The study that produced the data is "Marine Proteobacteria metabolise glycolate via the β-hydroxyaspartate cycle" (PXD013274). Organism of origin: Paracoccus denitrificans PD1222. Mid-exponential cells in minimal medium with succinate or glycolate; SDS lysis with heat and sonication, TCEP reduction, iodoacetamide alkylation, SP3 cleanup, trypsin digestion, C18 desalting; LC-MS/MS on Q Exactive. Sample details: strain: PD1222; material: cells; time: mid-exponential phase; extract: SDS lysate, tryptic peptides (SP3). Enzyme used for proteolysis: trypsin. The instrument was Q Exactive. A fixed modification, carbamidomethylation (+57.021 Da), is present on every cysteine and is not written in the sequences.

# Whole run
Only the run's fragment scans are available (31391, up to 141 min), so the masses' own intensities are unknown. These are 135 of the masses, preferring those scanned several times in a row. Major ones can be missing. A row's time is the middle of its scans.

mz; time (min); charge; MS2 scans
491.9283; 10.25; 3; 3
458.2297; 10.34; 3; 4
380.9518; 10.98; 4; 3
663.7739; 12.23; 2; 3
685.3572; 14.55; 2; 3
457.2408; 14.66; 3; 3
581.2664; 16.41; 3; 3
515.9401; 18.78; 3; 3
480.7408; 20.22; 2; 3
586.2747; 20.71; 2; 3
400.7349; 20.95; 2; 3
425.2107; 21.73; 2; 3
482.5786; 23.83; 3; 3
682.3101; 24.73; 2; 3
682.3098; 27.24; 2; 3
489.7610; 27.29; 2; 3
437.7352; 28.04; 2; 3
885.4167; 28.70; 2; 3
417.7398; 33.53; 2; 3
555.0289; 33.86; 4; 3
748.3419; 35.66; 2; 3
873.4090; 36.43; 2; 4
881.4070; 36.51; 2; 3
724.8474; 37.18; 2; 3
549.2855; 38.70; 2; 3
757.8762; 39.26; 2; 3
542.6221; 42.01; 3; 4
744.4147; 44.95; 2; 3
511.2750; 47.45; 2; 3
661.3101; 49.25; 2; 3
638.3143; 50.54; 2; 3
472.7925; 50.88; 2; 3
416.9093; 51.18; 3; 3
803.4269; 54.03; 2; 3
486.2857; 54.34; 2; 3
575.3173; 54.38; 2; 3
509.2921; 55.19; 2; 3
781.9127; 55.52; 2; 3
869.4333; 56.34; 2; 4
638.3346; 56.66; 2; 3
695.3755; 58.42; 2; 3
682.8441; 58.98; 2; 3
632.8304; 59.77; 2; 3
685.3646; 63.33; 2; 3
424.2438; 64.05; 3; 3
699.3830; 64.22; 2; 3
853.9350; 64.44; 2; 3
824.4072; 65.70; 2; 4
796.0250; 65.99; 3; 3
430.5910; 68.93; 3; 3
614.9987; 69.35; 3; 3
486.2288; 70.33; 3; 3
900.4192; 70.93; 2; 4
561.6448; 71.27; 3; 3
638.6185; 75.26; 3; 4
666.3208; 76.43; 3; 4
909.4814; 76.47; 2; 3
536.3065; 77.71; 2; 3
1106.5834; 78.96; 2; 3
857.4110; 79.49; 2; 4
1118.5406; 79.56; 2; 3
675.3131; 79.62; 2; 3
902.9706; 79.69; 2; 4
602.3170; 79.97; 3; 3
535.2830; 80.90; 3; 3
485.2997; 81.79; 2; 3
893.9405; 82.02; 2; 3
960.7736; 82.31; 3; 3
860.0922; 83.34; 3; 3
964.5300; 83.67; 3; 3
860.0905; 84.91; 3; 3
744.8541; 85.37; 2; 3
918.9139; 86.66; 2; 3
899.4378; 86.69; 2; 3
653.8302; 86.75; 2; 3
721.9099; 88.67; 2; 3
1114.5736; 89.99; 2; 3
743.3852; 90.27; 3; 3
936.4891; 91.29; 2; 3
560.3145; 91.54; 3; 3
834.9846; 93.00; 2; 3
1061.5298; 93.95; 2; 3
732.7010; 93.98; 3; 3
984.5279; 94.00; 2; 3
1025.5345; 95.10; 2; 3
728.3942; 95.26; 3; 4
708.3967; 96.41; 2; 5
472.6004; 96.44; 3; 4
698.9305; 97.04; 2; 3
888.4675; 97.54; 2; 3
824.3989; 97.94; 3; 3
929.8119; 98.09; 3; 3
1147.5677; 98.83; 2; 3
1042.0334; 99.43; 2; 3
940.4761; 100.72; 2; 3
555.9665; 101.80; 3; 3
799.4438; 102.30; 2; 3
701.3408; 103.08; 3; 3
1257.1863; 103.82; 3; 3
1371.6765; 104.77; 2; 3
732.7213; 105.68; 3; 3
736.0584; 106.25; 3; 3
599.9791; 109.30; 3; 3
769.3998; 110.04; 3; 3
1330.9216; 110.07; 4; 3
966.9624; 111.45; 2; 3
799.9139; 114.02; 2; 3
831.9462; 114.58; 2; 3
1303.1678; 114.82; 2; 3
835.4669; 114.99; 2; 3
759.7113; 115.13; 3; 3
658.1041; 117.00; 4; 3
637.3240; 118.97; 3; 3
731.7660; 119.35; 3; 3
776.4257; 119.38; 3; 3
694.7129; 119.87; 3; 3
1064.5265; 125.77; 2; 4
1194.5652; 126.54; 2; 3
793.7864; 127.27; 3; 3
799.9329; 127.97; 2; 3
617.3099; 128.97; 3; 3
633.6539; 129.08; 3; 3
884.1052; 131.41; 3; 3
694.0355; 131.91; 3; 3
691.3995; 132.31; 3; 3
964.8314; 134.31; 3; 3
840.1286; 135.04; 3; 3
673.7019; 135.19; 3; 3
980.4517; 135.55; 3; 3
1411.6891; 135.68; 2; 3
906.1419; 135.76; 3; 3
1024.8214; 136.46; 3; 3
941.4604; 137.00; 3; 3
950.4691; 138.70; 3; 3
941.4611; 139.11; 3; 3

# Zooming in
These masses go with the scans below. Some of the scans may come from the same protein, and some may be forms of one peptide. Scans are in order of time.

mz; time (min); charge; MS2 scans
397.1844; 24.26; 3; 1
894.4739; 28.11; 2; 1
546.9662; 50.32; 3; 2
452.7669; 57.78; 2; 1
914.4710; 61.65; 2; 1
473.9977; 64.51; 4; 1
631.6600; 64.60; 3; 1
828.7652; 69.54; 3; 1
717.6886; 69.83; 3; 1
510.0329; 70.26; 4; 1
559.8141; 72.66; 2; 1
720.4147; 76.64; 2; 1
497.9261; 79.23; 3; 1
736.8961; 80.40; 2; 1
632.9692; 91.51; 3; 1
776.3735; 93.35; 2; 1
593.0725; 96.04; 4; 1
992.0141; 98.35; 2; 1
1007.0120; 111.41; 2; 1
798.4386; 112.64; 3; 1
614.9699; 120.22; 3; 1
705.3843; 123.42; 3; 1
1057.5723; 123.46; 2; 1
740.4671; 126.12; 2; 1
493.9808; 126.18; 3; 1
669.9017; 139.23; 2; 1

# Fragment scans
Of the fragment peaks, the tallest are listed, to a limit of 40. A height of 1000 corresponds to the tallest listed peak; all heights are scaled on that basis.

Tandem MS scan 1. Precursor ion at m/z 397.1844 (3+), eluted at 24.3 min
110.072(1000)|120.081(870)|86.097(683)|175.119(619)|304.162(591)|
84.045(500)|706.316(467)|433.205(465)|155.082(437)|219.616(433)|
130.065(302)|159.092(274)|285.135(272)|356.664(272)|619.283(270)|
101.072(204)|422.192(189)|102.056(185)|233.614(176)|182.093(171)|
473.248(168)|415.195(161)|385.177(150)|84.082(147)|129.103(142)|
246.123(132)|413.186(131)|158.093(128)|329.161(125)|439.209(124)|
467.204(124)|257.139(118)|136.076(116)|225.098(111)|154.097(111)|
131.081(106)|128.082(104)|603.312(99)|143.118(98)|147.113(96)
Identified fragments: {"175.119": "y1", "304.162": "y2", "433.205": "y3", "619.283": "y4", "706.316": "y5", "422.192": "y6 2+", "158.093": "y1-NH3", "415.195": "y3-H2O", "413.186": "y6-H2O 2+", "182.093": "b2-H2O", "329.161": "b3-H2O", "467.204": "b4-NH3", "233.614": "b4-H2O 2+", "101.072": "a1", "225.098": "HS internal", "257.139": "FH-CO internal", "285.135": "FH internal", "84.045": "imm. E-H2O", "102.056": "imm. E", "110.072": "imm. H", "120.081": "imm. F", "159.092": "imm. W"}
Assignment: QAFHSWEER (very high, 99%)
Source protein: Glycerol-3-phosphate cytidylyltransferase (Pden_5025, A1BC41)

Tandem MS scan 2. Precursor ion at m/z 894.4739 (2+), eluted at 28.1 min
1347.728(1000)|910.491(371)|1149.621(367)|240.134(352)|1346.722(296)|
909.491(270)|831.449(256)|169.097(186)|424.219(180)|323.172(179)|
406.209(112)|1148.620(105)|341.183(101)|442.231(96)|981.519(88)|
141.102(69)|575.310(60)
Identified fragments: {"909.491": "y9", "1148.620": "y12", "1346.722": "y14", "169.097": "b2", "240.134": "b3", "341.183": "b4", "442.231": "b5", "323.172": "b4-H2O", "424.219": "b5-H2O", "141.102": "a2"}
Assignment: PAATTPTPAAPAPAQAQAR (high, 90%)

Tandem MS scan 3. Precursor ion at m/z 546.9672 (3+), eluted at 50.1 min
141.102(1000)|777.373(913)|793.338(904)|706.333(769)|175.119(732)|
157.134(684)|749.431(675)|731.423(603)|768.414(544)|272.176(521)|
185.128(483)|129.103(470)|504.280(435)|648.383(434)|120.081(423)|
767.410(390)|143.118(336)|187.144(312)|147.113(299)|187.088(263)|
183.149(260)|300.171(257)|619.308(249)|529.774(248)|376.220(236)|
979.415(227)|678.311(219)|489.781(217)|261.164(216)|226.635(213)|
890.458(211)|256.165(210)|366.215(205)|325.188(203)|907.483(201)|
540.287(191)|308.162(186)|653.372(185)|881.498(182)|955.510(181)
Identified fragments: {"175.119": "y1", "504.280": "y4", "619.308": "y5", "706.333": "y6", "777.373": "y7", "890.458": "y8", "226.635": "b4 2+", "648.383": "b6", "749.431": "b7", "731.423": "b7-H2O", "366.215": "b7-H2O 2+"}
Assignment: TPRPPVTIASDTLDR (very high, 99%)
Source protein: GreA/GreB family elongation factor (Pden_4724, A1BB91)

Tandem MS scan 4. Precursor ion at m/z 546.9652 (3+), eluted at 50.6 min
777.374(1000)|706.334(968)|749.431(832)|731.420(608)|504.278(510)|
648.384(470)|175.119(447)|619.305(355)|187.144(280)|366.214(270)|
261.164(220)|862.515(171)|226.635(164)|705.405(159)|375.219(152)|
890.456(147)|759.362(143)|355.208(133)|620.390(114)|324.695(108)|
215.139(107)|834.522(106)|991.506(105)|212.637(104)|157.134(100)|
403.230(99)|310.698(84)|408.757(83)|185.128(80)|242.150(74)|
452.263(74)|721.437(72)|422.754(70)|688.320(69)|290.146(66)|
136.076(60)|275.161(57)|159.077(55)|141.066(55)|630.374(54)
The same precursor as scan 3. Recurring here: scan 3's b6, b7, y1, y4, y5, y6, y7 and y8.
Identified fragments: {"175.119": "y1", "290.146": "y2", "403.230": "y3", "504.278": "y4", "619.305": "y5", "706.334": "y6", "777.374": "y7", "890.456": "y8", "991.506": "y9", "355.208": "b3", "452.263": "b4", "226.635": "b4 2+", "275.161": "b5 2+", "648.384": "b6", "324.695": "b6 2+", "749.431": "b7", "375.219": "b7 2+", "862.515": "b8", "688.320": "y6-H2O", "759.362": "y7-H2O", "630.374": "b6-H2O", "731.420": "b7-H2O", "366.214": "b7-H2O 2+", "422.754": "b8-H2O 2+", "620.390": "a6", "721.437": "a7", "834.522": "a8", "141.066": "AS-H2O internal", "157.134": "IA-CO internal", "159.077": "AS internal", "185.128": "IA internal", "187.144": "TI-CO internal", "215.139": "TI internal"}
Assignment: TPRPPVTIASDTLDR (very high, 99%)
Source protein: GreA/GreB family elongation factor (Pden_4724, A1BB91)

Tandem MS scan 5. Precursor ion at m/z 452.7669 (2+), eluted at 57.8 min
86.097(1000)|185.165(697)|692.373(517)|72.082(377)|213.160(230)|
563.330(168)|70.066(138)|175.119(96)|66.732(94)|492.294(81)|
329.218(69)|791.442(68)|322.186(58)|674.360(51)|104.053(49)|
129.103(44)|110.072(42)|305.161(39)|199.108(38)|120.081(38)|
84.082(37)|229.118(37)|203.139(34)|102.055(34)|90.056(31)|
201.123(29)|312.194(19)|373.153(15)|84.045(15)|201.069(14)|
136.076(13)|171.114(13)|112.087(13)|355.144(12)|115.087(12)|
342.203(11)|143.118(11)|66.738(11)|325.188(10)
Identified fragments: {"175.119": "y1", "322.186": "y2", "492.294": "y4", "563.330": "y5", "692.373": "y6", "791.442": "y7", "213.160": "b2", "342.203": "b3", "305.161": "y2-NH3", "674.360": "y6-H2O", "185.165": "a2", "143.118": "GL-CO internal", "171.114": "GL internal", "201.123": "VE-CO internal", "229.118": "VE internal", "72.082": "imm. V", "84.045": "imm. E-H2O", "86.097": "imm. L/I", "102.055": "imm. E", "112.087": "imm. R-NH3", "120.081": "imm. F"}
Assignment: LVEAGLFR (very high, 99%)
Source protein: Luciferase-like domain-containing protein (Pden_3526, A1B7V2)

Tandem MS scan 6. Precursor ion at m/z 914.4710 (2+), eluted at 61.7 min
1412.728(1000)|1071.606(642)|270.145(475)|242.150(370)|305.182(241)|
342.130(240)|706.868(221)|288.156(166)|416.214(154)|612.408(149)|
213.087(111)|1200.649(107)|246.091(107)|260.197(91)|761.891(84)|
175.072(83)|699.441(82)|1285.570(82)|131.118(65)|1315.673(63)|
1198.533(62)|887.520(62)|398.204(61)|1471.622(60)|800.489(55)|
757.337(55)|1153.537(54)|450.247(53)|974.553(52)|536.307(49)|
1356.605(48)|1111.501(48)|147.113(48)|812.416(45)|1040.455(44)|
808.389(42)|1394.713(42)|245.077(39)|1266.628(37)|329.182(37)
Identified fragments: {"147.113": "y1", "260.197": "y2", "612.408": "y6", "699.441": "y7", "800.489": "y8", "887.520": "y9", "974.553": "y10", "1071.606": "y11", "536.307": "y11 2+", "1200.649": "y12", "1315.673": "y13", "1412.728": "y14", "706.868": "y14 2+", "175.072": "b2", "288.156": "b3", "416.214": "b4", "757.337": "b7", "1394.713": "y14-H2O", "761.891": "y15-H2O 2+", "270.145": "b3-H2O", "398.204": "b4-H2O", "1111.501": "b11-H2O", "1198.533": "b12-H2O", "213.087": "PD internal", "242.150": "LQ internal", "245.077": "DE internal", "329.182": "SLQ internal", "342.130": "PDE internal"}
Assignment: SSLQPDEPSSTSPAAILK (very high, 99%)
Source protein: Glycerol-3-phosphate cytidylyltransferase (Pden_5025, A1BC41)
Probable second peptide in the scan: MNIDASSSTDSGVDFGAR, charge 2, m/z 915.40; its peaks: b2 246.091, y4 450.247, y13 1285.570, y14 1356.605, y15 1471.622

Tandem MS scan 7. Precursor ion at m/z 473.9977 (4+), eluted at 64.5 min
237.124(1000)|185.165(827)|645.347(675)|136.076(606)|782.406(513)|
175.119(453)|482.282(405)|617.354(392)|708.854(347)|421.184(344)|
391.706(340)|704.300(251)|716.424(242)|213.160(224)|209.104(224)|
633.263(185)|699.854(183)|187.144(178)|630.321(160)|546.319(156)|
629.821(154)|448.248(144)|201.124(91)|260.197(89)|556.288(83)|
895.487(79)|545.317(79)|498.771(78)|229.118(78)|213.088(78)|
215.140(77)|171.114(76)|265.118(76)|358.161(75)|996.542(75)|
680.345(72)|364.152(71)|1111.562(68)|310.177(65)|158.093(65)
Identified fragments: {"175.119": "y1", "482.282": "y4", "645.347": "y5", "391.706": "y6 2+", "895.487": "y7", "448.248": "y7 2+", "996.542": "y8", "498.771": "y8 2+", "556.288": "y9 2+", "629.821": "y10 2+", "680.345": "y11 2+", "708.854": "y12 2+", "213.160": "b2", "782.406": "b7", "1111.562": "b10", "158.093": "y1-NH3", "699.854": "y12-H2O 2+", "185.165": "a2", "187.144": "LT-CO internal", "215.140": "LT internal", "237.124": "TY-CO internal", "265.118": "TY internal", "364.152": "TFD internal", "136.076": "imm. Y", "630.321": "y10 2+ M+1"}
Assignment: VLTYGTFDTLHYGHIR (very high, 99%)
Source protein: Glycerol-3-phosphate cytidylyltransferase (Pden_5025, A1BC41)

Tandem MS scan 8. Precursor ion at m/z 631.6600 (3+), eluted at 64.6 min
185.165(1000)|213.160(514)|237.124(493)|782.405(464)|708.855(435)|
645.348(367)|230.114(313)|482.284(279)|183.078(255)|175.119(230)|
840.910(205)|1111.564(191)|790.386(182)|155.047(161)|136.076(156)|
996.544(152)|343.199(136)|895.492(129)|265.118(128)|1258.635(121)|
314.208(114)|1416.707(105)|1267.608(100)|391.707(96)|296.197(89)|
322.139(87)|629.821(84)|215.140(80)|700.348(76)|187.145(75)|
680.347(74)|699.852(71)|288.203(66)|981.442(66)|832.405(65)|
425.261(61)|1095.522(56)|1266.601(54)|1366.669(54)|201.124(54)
Same neutral mass as scan 7, at another charge and at about the same time. Shared peaks include that scan's y4, y5, y6 2+, y7, y8, y10 2+, y11 2+ and y12 2+.
Identified fragments: {"175.119": "y1", "288.203": "y2", "425.261": "y3", "482.284": "y4", "645.348": "y5", "391.707": "y6 2+", "895.492": "y7", "996.544": "y8", "1258.635": "y10", "629.821": "y10 2+", "680.347": "y11 2+", "1416.707": "y12", "708.855": "y12 2+", "790.386": "y13 2+", "840.910": "y14 2+", "213.160": "b2", "314.208": "b3", "782.405": "b7", "1111.564": "b10", "699.852": "y12-H2O 2+", "700.348": "y12-NH3 2+", "832.405": "y14-NH3 2+", "296.197": "b3-H2O", "185.165": "a2", "187.145": "LT-CO internal", "215.140": "LT internal", "237.124": "TY-CO internal", "265.118": "TY internal", "322.139": "TYG internal", "136.076": "imm. Y"}
Assignment: VLTYGTFDTLHYGHIR (very high, 99%)
Source protein: Glycerol-3-phosphate cytidylyltransferase (Pden_5025, A1BC41)

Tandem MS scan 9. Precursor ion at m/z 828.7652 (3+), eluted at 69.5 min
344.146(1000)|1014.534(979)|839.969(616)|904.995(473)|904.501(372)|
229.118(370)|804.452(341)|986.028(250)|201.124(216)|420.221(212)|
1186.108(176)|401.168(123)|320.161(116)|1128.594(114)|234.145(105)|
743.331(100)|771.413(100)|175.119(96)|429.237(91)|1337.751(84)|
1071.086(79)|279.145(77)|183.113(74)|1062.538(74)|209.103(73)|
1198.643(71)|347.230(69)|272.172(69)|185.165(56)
Identified fragments: {"175.119": "y1", "420.221": "y4", "279.145": "y5 2+", "771.413": "y7", "1337.751": "y13", "804.452": "y16 2+", "839.969": "y17 2+", "904.501": "y18 2+", "986.028": "y19 2+", "1014.534": "y20 2+", "1071.086": "y21 2+", "1128.594": "y22 2+", "1186.108": "y23 2+", "229.118": "b2", "344.146": "b3", "201.124": "a2", "401.168": "DDLG internal", "904.995": "y18 2+ M+1"}
Assignment: LDDLGYEAGGRPVLSGITLHSSAR (very high, 99%)
Source protein: ABC transporter related protein (Pden_5031, A1BC47)

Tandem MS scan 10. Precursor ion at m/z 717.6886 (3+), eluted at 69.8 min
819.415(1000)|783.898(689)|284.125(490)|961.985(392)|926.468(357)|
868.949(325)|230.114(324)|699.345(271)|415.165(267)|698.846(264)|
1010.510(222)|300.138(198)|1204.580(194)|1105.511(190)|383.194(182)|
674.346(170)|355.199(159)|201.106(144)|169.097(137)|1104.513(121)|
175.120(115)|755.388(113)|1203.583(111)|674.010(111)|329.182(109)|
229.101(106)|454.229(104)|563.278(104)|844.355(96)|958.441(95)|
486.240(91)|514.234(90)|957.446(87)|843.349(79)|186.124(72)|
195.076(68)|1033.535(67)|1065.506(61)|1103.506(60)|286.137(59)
Identified fragments: {"175.120": "y1", "563.278": "y5", "698.846": "y13 2+", "783.898": "y15 2+", "819.415": "y16 2+", "868.949": "y17 2+", "926.468": "y18 2+", "961.985": "y19 2+", "1010.510": "y20 2+", "674.010": "y20 3+", "229.101": "b2", "300.138": "b3", "415.165": "b4", "514.234": "b5", "1065.506": "y9-NH3", "201.106": "a2", "486.240": "a5", "169.097": "PA internal", "284.125": "PAD internal", "329.182": "IGSA internal", "383.194": "PADV internal", "454.229": "PADVA internal", "674.346": "y20 3+ M+1", "699.345": "y13 2+ M+1"}
Assignment: MPADVAGIGSAVTFRDETTGR (high, 90%)
Source protein: GreA/GreB family elongation factor (Pden_4724, A1BB91)

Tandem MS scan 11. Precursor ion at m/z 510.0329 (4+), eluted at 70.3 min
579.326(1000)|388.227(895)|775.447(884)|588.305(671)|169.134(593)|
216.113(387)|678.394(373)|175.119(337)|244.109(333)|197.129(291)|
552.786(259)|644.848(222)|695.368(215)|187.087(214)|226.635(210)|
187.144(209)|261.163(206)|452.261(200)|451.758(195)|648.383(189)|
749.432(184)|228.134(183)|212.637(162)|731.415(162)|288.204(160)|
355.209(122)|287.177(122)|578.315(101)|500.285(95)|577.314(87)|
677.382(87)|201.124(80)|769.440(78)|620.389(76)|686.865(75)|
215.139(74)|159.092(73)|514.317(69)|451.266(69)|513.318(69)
Against scan 3, this peptide measures about 398.22 Da heavier. The peaks in common include scan 3's b4 2+, b6, b7 and y1.
Identified fragments: {"175.119": "y1", "287.177": "y4 2+", "451.758": "y7 2+", "552.786": "y9 2+", "588.305": "y10 2+", "644.848": "y11 2+", "695.368": "y12 2+", "355.209": "b3", "452.261": "b4", "226.635": "b4 2+", "648.383": "b6", "749.432": "b7", "686.865": "y12-NH3 2+", "731.415": "b7-H2O", "620.389": "a6"}
Assignment: TPRPPVTIASDTLDRLER (very high, 99%)
Source protein: GreA/GreB family elongation factor (Pden_4724, A1BB91)

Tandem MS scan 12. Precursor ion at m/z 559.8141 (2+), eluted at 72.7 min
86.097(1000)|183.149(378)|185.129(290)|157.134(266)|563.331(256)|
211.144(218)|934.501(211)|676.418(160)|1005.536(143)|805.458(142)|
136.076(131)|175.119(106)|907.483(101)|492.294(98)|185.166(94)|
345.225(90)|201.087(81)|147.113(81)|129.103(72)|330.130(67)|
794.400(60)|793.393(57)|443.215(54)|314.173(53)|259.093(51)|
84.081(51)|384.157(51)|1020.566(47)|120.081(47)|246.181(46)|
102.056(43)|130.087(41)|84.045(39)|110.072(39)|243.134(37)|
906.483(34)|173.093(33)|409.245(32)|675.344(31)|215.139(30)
Identified fragments: {"175.119": "y1", "345.225": "y3", "492.294": "y4", "563.331": "y5", "676.418": "y6", "805.458": "y7", "934.501": "y8", "1005.536": "y9", "185.129": "b2", "314.173": "b3", "443.215": "b4", "157.134": "a2", "173.093": "AE-CO internal", "201.087": "AE internal", "215.139": "EI-CO internal", "243.134": "EI internal", "259.093": "EE internal", "330.130": "AEE internal", "84.045": "imm. E-H2O", "86.097": "imm. L/I", "102.056": "imm. E", "120.081": "imm. F"}
Assignment: IAEEIAFGLR (very high, 99%)
Source protein: ABC transporter related protein (Pden_5031, A1BC47)

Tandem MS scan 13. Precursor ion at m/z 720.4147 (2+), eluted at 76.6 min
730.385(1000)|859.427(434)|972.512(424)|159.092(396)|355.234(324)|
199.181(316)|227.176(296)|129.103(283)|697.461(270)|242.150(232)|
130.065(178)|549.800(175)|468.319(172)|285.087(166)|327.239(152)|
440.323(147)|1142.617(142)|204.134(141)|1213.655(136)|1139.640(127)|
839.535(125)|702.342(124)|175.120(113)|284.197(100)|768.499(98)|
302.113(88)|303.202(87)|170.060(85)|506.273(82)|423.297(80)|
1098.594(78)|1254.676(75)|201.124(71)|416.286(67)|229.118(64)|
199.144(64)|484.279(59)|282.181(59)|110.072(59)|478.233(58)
Identified fragments: {"175.120": "y1", "730.385": "y7", "859.427": "y8", "972.512": "y9", "1142.617": "y11", "1213.655": "y12", "227.176": "b2", "355.234": "b4", "468.319": "b5", "199.181": "a2", "327.239": "a4", "440.323": "a5", "242.150": "LAG internal", "284.197": "GLL internal"}
Assignment: LLAGLLEPSSGQVR (very high, 99%)
Source protein: ABC transporter related protein (Pden_5031, A1BC47)

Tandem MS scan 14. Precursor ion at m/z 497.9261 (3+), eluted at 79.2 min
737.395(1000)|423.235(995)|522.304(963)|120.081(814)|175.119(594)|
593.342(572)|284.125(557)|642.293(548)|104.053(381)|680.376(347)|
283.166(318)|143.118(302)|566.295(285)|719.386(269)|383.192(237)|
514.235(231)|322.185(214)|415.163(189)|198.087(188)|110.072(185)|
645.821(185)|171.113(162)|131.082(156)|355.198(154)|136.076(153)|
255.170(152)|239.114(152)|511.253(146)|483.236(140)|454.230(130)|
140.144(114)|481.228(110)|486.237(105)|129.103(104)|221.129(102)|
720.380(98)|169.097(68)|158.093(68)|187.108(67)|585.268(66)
Relative to scan 10, the neutral mass is about 659.29 Da lighter. The peaks in common include scan 10's b4, b5 and y1.
Identified fragments: {"175.119": "y1", "322.185": "y2", "423.235": "y3", "522.304": "y4", "593.342": "y5", "680.376": "y6", "737.395": "y7", "415.163": "b4", "514.235": "b5", "585.268": "b6", "642.293": "b7", "158.093": "y1-NH3", "719.386": "y7-H2O", "486.237": "a5", "143.118": "VA-CO internal", "169.097": "PA internal", "171.113": "VA internal", "284.125": "PAD internal", "383.192": "PADV internal", "454.230": "PADVA internal", "511.253": "PADVAG internal", "104.053": "imm. M", "120.081": "imm. F"}
Assignment: MPADVAGIGSAVTFR (very high, 99%)
Source protein: GreA/GreB family elongation factor (Pden_4724, A1BB91)

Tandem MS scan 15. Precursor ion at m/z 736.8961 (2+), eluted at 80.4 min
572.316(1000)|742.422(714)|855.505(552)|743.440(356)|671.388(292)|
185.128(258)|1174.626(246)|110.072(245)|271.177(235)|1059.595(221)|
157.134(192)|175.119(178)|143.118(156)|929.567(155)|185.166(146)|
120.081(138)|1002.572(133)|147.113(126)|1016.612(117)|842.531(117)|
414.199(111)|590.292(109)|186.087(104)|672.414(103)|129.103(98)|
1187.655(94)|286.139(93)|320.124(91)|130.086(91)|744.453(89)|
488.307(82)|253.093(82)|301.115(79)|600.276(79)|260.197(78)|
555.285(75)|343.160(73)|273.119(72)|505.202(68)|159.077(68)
Identified fragments: {"175.119": "y1", "572.316": "y6", "671.388": "y7", "742.422": "y8", "855.505": "y9", "1002.572": "y10", "1059.595": "y11", "1174.626": "y12", "186.087": "b3", "414.199": "b5", "555.285": "y6-NH3", "600.276": "b7-H2O", "157.134": "IA-CO internal", "185.128": "IA internal", "286.139": "GID internal", "320.124": "DGF internal", "343.160": "GGID internal", "120.081": "imm. F"}
Assignment: AGGIDGFIAVPGGSVR (very high, 99%)
Source protein: Luciferase-like domain-containing protein (Pden_3526, A1B7V2)

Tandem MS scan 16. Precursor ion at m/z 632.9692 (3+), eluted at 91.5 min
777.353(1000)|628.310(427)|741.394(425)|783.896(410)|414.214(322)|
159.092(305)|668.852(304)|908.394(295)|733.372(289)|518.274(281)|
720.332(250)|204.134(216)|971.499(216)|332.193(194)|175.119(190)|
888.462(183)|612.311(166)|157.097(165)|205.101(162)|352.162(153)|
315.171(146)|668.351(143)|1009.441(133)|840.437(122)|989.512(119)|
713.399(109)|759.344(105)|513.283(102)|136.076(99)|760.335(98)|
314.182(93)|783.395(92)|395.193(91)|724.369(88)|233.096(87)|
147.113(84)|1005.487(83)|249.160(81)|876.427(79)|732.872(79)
Identified fragments: {"147.113": "y1", "204.134": "y2", "332.193": "y3", "518.274": "y4", "720.332": "y6", "777.353": "y7", "908.394": "y8", "1009.441": "y9", "414.214": "b3", "513.283": "b4", "628.310": "b5", "741.394": "b6", "888.462": "b7", "989.512": "b8", "314.182": "y3-H2O", "759.344": "y7-H2O", "971.499": "b8-H2O", "249.160": "a2", "713.399": "a6", "205.101": "TM-CO internal", "233.096": "TM internal", "352.162": "HVD internal", "136.076": "imm. Y", "159.092": "imm. W"}
Assignment: LYHVDIFTMGSDWQGK (very high, 99%)
Source protein: Glycerol-3-phosphate cytidylyltransferase (Pden_5025, A1BC41)

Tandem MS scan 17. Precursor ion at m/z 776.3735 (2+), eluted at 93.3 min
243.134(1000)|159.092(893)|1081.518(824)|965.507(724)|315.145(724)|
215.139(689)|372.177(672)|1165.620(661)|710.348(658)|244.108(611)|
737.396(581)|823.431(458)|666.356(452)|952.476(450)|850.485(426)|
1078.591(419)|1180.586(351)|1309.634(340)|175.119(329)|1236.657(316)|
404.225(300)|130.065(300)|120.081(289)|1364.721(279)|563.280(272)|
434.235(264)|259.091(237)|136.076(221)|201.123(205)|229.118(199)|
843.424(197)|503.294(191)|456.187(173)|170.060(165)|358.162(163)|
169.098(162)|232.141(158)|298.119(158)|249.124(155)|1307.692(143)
Identified fragments: {"175.119": "y1", "434.235": "y4", "563.280": "y5", "710.348": "y6", "823.431": "y7", "952.476": "y8", "1081.518": "y9", "1180.586": "y10", "1309.634": "y11", "243.134": "b2", "372.177": "b3", "215.139": "a2", "201.123": "EV-CO internal", "229.118": "EV internal", "259.091": "EE internal", "358.162": "EEV internal", "120.081": "imm. F"}
Assignment: LEEVEELFESATR (high, 90%)
Probable second peptide in the scan: WGAASLDLAYVATGR, charge 2, m/z 775.90; its peaks: y2 232.141, b2 244.108, b3 315.145, y4 404.225, y5 503.294, y6 666.356, y7 737.396, y8 850.485, y9 965.507, y10 1078.591, y11 1165.620, y12 1236.657, y13 1307.692, y14 1364.721

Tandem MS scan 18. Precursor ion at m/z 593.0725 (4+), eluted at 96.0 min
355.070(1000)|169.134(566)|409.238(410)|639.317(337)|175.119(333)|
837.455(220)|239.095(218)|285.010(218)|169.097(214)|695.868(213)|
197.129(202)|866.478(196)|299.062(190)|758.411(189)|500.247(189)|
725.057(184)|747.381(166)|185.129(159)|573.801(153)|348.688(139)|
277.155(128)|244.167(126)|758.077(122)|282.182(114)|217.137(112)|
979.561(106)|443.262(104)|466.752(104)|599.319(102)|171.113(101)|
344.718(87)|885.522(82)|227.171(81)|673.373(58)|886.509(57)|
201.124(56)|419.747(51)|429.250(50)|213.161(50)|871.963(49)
Identified fragments: {"175.119": "y1", "344.718": "y5 2+", "409.238": "y6 2+", "466.752": "y7 2+", "573.801": "y9 2+", "639.317": "y10 2+", "695.868": "y11 2+", "837.455": "y14 2+", "725.057": "y18 3+", "758.077": "y19 3+", "197.129": "b2", "348.688": "b6 2+", "866.478": "b8", "979.561": "b9", "169.134": "a2", "171.113": "GL internal", "500.247": "VERD internal", "758.411": "y19 3+ M+1"}
Assignment: PVVERDGLLIMVDDERFPLR (high, 90%)

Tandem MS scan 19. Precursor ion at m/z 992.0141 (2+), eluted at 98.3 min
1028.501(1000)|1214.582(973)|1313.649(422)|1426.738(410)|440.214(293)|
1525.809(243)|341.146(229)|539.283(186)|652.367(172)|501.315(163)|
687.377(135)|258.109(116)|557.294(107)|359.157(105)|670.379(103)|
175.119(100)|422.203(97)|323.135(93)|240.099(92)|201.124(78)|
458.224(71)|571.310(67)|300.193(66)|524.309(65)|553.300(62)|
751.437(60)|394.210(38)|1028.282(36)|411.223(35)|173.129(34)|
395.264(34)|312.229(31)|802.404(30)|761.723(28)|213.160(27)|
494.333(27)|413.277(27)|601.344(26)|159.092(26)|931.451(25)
Identified fragments: {"175.119": "y1", "501.315": "y5", "687.377": "y7", "802.404": "y8", "931.451": "y9", "1028.501": "y10", "1214.582": "y11", "1313.649": "y12", "1426.738": "y13", "1525.809": "y14", "258.109": "b2", "359.157": "b3", "458.224": "b4", "557.294": "b5", "670.379": "b6", "240.099": "b2-H2O", "341.146": "b3-H2O", "440.214": "b4-H2O", "539.283": "b5-H2O", "652.367": "b6-H2O", "751.437": "b7-H2O", "173.129": "TV-CO internal", "201.124": "TV internal", "213.160": "VL internal", "300.193": "TVV internal", "312.229": "VVL internal", "413.277": "TVVL internal", "159.092": "imm. W"}
Assignment: EQTVVLVWPEDADIAAAR (very high, 99%)
Source protein: GreA/GreB family elongation factor (Pden_4724, A1BB91)

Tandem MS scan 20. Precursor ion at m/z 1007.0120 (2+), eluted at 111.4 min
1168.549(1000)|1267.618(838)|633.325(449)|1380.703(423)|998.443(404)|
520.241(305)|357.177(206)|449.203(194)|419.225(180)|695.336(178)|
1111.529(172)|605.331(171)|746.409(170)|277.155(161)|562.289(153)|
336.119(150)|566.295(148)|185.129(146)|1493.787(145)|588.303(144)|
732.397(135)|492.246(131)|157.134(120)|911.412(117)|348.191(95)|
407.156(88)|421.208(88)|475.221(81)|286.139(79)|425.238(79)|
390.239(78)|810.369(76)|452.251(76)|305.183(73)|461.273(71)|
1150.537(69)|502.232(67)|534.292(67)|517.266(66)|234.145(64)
Identified fragments: {"234.145": "y2", "305.183": "y3", "419.225": "y4", "566.295": "y5", "695.336": "y6", "810.369": "y7", "911.412": "y8", "998.443": "y9", "1111.529": "y10", "1168.549": "y11", "1267.618": "y12", "1380.703": "y13", "1493.787": "y14", "185.129": "b2", "357.177": "b4", "520.241": "b5", "633.325": "b6", "746.409": "b7", "1150.537": "y11-H2O", "502.232": "b5-H2O", "157.134": "a2", "492.246": "a5", "605.331": "a6", "277.155": "YL internal", "286.139": "LGD internal", "336.119": "GDY internal", "390.239": "YLI internal", "449.203": "LGDY internal"}
Assignment: ALGDYLIVGLSTDEFNASK (very high, 99%)
Source protein: Glycerol-3-phosphate cytidylyltransferase (Pden_5025, A1BC41)

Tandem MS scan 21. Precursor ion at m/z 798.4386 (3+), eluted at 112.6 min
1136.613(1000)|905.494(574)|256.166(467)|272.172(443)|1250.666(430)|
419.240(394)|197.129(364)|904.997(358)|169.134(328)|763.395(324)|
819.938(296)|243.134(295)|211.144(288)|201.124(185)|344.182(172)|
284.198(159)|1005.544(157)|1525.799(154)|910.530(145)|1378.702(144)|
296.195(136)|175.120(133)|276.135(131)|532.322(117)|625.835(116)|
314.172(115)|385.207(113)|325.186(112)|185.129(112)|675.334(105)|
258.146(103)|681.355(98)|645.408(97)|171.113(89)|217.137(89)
Identified fragments: {"175.120": "y1", "272.172": "y2", "419.240": "y3", "532.322": "y4", "645.408": "y5", "910.530": "y7", "1136.613": "y9", "1250.666": "y10", "625.835": "y10 2+", "1378.702": "y11", "1525.799": "y12", "763.395": "y12 2+", "819.938": "y13 2+", "904.997": "y15 2+", "256.166": "b3", "385.207": "b4", "681.355": "y11-NH3 2+", "171.113": "GI internal", "185.129": "AL internal", "201.124": "TV internal", "243.134": "LE internal", "258.146": "TVG internal", "276.135": "FQ internal", "284.198": "GIL internal", "314.172": "ALE internal", "344.182": "LET internal", "905.494": "y15 2+ M+1"}
Assignment: AALETVGILFQNPEHQIIFPR (very high, 99%)
Source protein: ABC transporter related protein (Pden_5031, A1BC47)

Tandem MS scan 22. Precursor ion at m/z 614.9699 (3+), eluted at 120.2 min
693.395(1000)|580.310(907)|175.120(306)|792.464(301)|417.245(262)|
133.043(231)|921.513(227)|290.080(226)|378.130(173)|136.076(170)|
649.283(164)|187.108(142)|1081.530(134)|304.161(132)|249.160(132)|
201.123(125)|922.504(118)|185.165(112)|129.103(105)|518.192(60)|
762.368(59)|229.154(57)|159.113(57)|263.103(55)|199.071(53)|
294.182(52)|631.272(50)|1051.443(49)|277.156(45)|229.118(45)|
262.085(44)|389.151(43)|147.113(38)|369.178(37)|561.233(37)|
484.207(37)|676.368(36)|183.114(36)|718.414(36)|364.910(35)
Identified fragments: {"175.120": "y1", "304.161": "y2", "417.245": "y3", "580.310": "y4", "693.395": "y5", "792.464": "y6", "921.513": "y7", "1081.530": "y8", "263.103": "b2", "378.130": "b3", "649.283": "b6", "762.368": "b7", "1051.443": "b9", "676.368": "y5-NH3", "631.272": "b6-H2O", "183.114": "LS-H2O internal", "201.123": "LS internal", "229.118": "DL internal", "249.160": "IY-CO internal", "262.085": "CE-CO internal", "277.156": "IY internal", "290.080": "CE internal", "389.151": "CEV internal", "133.043": "imm. C(cam)", "136.076": "imm. Y"}
Assignment: FDDLSALCEVIYLER (very high, 99%)
Source protein: Glycerol-3-phosphate cytidylyltransferase (Pden_5025, A1BC41)

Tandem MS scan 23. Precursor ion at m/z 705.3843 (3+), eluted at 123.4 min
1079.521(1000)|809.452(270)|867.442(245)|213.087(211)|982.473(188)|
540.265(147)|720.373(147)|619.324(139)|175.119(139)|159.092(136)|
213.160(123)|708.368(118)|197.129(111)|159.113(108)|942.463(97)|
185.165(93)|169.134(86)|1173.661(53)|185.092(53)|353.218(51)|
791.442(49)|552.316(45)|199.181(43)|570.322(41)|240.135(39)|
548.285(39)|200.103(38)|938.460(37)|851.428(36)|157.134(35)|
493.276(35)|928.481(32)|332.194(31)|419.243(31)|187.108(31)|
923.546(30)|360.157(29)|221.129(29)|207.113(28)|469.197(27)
Identified fragments: {"175.119": "y1", "419.243": "y3", "548.285": "y4", "619.324": "y5", "720.373": "y6", "867.442": "y7", "982.473": "y8", "1079.521": "y9", "540.265": "y9 2+", "213.160": "b2", "570.322": "b6", "809.452": "b9", "552.316": "b6-H2O", "791.442": "b9-H2O", "185.165": "a2", "185.092": "PD-CO internal", "200.103": "AQ internal", "213.087": "PD internal", "240.135": "PAA internal", "353.218": "PAAL internal", "360.157": "PDF internal"}
Assignment: IVAQGTPAALLPDFTAEMIR (very high, 99%)
Source protein: ABC transporter related protein (Pden_5031, A1BC47)

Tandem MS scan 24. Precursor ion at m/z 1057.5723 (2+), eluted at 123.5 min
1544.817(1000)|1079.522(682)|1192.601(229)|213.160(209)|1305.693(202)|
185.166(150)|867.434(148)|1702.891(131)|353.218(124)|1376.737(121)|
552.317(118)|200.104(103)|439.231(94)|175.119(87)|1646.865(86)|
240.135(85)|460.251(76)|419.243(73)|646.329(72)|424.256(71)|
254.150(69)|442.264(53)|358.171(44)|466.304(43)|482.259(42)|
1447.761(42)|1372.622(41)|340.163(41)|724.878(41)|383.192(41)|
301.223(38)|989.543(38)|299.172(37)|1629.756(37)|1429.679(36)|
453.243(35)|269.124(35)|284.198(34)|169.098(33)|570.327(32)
Same neutral mass as scan 23, in a different charge state and at about the same time. Shared peaks include that scan's b2, b6, y1, y3, y7 and y9.
Identified fragments: {"175.119": "y1", "419.243": "y3", "867.434": "y7", "1079.522": "y9", "1192.601": "y10", "1305.693": "y11", "1376.737": "y12", "1447.761": "y13", "1544.817": "y14", "1702.891": "y16", "213.160": "b2", "284.198": "b3", "570.327": "b6", "552.317": "b6-H2O", "185.166": "a2", "169.098": "PA internal", "200.104": "AQ internal", "240.135": "PAA internal", "299.172": "VAQ internal", "353.218": "PAAL internal", "358.171": "AQGT internal", "466.304": "PAALL internal"}
Assignment: IVAQGTPAALLPDFTAEMIR (very high, 99%)
Source protein: ABC transporter related protein (Pden_5031, A1BC47)

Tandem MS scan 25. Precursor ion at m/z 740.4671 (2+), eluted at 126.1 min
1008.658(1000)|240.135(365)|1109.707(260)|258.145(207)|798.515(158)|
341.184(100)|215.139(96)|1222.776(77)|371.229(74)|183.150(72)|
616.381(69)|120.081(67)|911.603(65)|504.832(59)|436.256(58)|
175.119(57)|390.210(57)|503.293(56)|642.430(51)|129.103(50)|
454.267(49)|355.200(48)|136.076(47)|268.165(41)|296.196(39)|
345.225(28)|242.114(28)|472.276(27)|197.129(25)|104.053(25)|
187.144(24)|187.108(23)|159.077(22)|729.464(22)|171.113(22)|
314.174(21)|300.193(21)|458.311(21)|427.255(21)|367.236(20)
Identified fragments: {"175.119": "y1", "345.225": "y3", "458.311": "y4", "642.430": "y6", "798.515": "y8", "911.603": "y9", "1008.658": "y10", "504.832": "y10 2+", "1109.707": "y11", "159.077": "b2", "258.145": "b3", "371.229": "b4", "472.276": "b5", "240.135": "b3-H2O", "454.267": "b5-H2O", "171.113": "IG internal", "187.108": "SV internal", "187.144": "LT-CO internal", "197.129": "LT-H2O internal", "215.139": "LT internal", "268.165": "PIG internal", "300.193": "SVL internal", "367.236": "PIGV internal"}
Assignment: ASVLTPIGVALIGLR (very high, 99%)
Source protein: GreA/GreB family elongation factor (Pden_4724, A1BB91)

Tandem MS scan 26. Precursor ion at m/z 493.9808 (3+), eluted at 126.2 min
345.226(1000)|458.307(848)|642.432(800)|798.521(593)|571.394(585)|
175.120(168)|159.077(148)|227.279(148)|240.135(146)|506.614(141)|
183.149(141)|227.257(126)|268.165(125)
The same neutral mass as scan 25, at another charge and at about the same time. Shared peaks include that scan's b2, y1, y3, y4, y6 and y8.
Identified fragments: {"175.120": "y1", "345.226": "y3", "458.307": "y4", "571.394": "y5", "642.432": "y6", "798.521": "y8", "159.077": "b2", "240.135": "b3-H2O", "268.165": "PIG internal"}
Assignment: ASVLTPIGVALIGLR (very high, 99%)
Source protein: GreA/GreB family elongation factor (Pden_4724, A1BB91)

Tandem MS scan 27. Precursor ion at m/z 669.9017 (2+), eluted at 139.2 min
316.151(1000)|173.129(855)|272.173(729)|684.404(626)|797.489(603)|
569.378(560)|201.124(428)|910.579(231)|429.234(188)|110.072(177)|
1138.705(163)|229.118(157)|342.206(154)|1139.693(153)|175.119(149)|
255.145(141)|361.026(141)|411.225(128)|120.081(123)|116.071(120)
Identified fragments: {"175.119": "y1", "272.173": "y2", "569.378": "y5", "684.404": "y6", "797.489": "y7", "910.579": "y8", "201.124": "b2", "316.151": "b3", "429.234": "b4", "255.145": "y2-NH3", "411.225": "b4-H2O", "173.129": "a2", "229.118": "LD internal", "342.206": "LDL internal"}
Assignment: SLDLLLDALIPR (very high, 99%)
Source protein: Luciferase-like domain-containing protein (Pden_3526, A1B7V2)

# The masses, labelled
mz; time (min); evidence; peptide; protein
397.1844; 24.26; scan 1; QAFHSWEER; Glycerol-3-phosphate cytidylyltransferase (A1BC41)
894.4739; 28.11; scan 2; PAATTPTPAAPAPAQAQAR; -
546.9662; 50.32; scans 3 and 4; TPRPPVTIASDTLDR; GreA/GreB family elongation factor (A1BB91)
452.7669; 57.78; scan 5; LVEAGLFR; Luciferase-like domain-containing protein (A1B7V2)
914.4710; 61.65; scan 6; SSLQPDEPSSTSPAAILK; Glycerol-3-phosphate cytidylyltransferase (A1BC41)
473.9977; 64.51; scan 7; VLTYGTFDTLHYGHIR; Glycerol-3-phosphate cytidylyltransferase (A1BC41)
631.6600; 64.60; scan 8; VLTYGTFDTLHYGHIR; Glycerol-3-phosphate cytidylyltransferase (A1BC41)
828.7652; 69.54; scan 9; LDDLGYEAGGRPVLSGITLHSSAR; ABC transporter related protein (A1BC47)
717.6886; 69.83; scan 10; MPADVAGIGSAVTFRDETTGR; GreA/GreB family elongation factor (A1BB91)
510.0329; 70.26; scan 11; TPRPPVTIASDTLDRLER; GreA/GreB family elongation factor (A1BB91)
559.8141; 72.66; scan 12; IAEEIAFGLR; ABC transporter related protein (A1BC47)
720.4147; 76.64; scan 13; LLAGLLEPSSGQVR; ABC transporter related protein (A1BC47)
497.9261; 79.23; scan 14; MPADVAGIGSAVTFR; GreA/GreB family elongation factor (A1BB91)
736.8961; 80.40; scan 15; AGGIDGFIAVPGGSVR; Luciferase-like domain-containing protein (A1B7V2)
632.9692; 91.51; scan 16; LYHVDIFTMGSDWQGK; Glycerol-3-phosphate cytidylyltransferase (A1BC41)
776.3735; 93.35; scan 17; LEEVEELFESATR; -
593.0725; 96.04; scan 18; PVVERDGLLIMVDDERFPLR; -
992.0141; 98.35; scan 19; EQTVVLVWPEDADIAAAR; GreA/GreB family elongation factor (A1BB91)
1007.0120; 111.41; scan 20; ALGDYLIVGLSTDEFNASK; Glycerol-3-phosphate cytidylyltransferase (A1BC41)
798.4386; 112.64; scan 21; AALETVGILFQNPEHQIIFPR; ABC transporter related protein (A1BC47)
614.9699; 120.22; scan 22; FDDLSALCEVIYLER; Glycerol-3-phosphate cytidylyltransferase (A1BC41)
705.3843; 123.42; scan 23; IVAQGTPAALLPDFTAEMIR; ABC transporter related protein (A1BC47)
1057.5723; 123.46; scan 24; IVAQGTPAALLPDFTAEMIR; ABC transporter related protein (A1BC47)
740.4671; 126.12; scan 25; ASVLTPIGVALIGLR; GreA/GreB family elongation factor (A1BB91)
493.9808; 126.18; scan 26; ASVLTPIGVALIGLR; GreA/GreB family elongation factor (A1BB91)
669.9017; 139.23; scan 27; SLDLLLDALIPR; Luciferase-like domain-containing protein (A1B7V2)

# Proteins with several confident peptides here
- Scans 1, 6, 7, 8, 16, 20 and 22: 6 peptides of Glycerol-3-phosphate cytidylyltransferase (Pden_5025, A1BC41). These scans cover residues 4-19, 26-44, 47-55, 83-113 and 124-141 of its 144 residues.
- Scans 3, 4, 10, 11, 14, 19, 25 and 26: 6 peptides of GreA/GreB family elongation factor (Pden_4724, A1BB91). These scans cover residues 4-21 and 52-105 of its 137 residues.
- Scans 5, 15 and 27: 3 peptides of Luciferase-like domain-containing protein (Pden_3526, A1B7V2). These scans cover residues 384-419 of its 433 residues.
- Scans 9, 12, 13, 21, 23 and 24: 5 peptides of ABC transporter related protein (Pden_5031, A1BC47). These scans cover residues 36-59, 77-90, 102-132 and 238-257 of its 269 residues.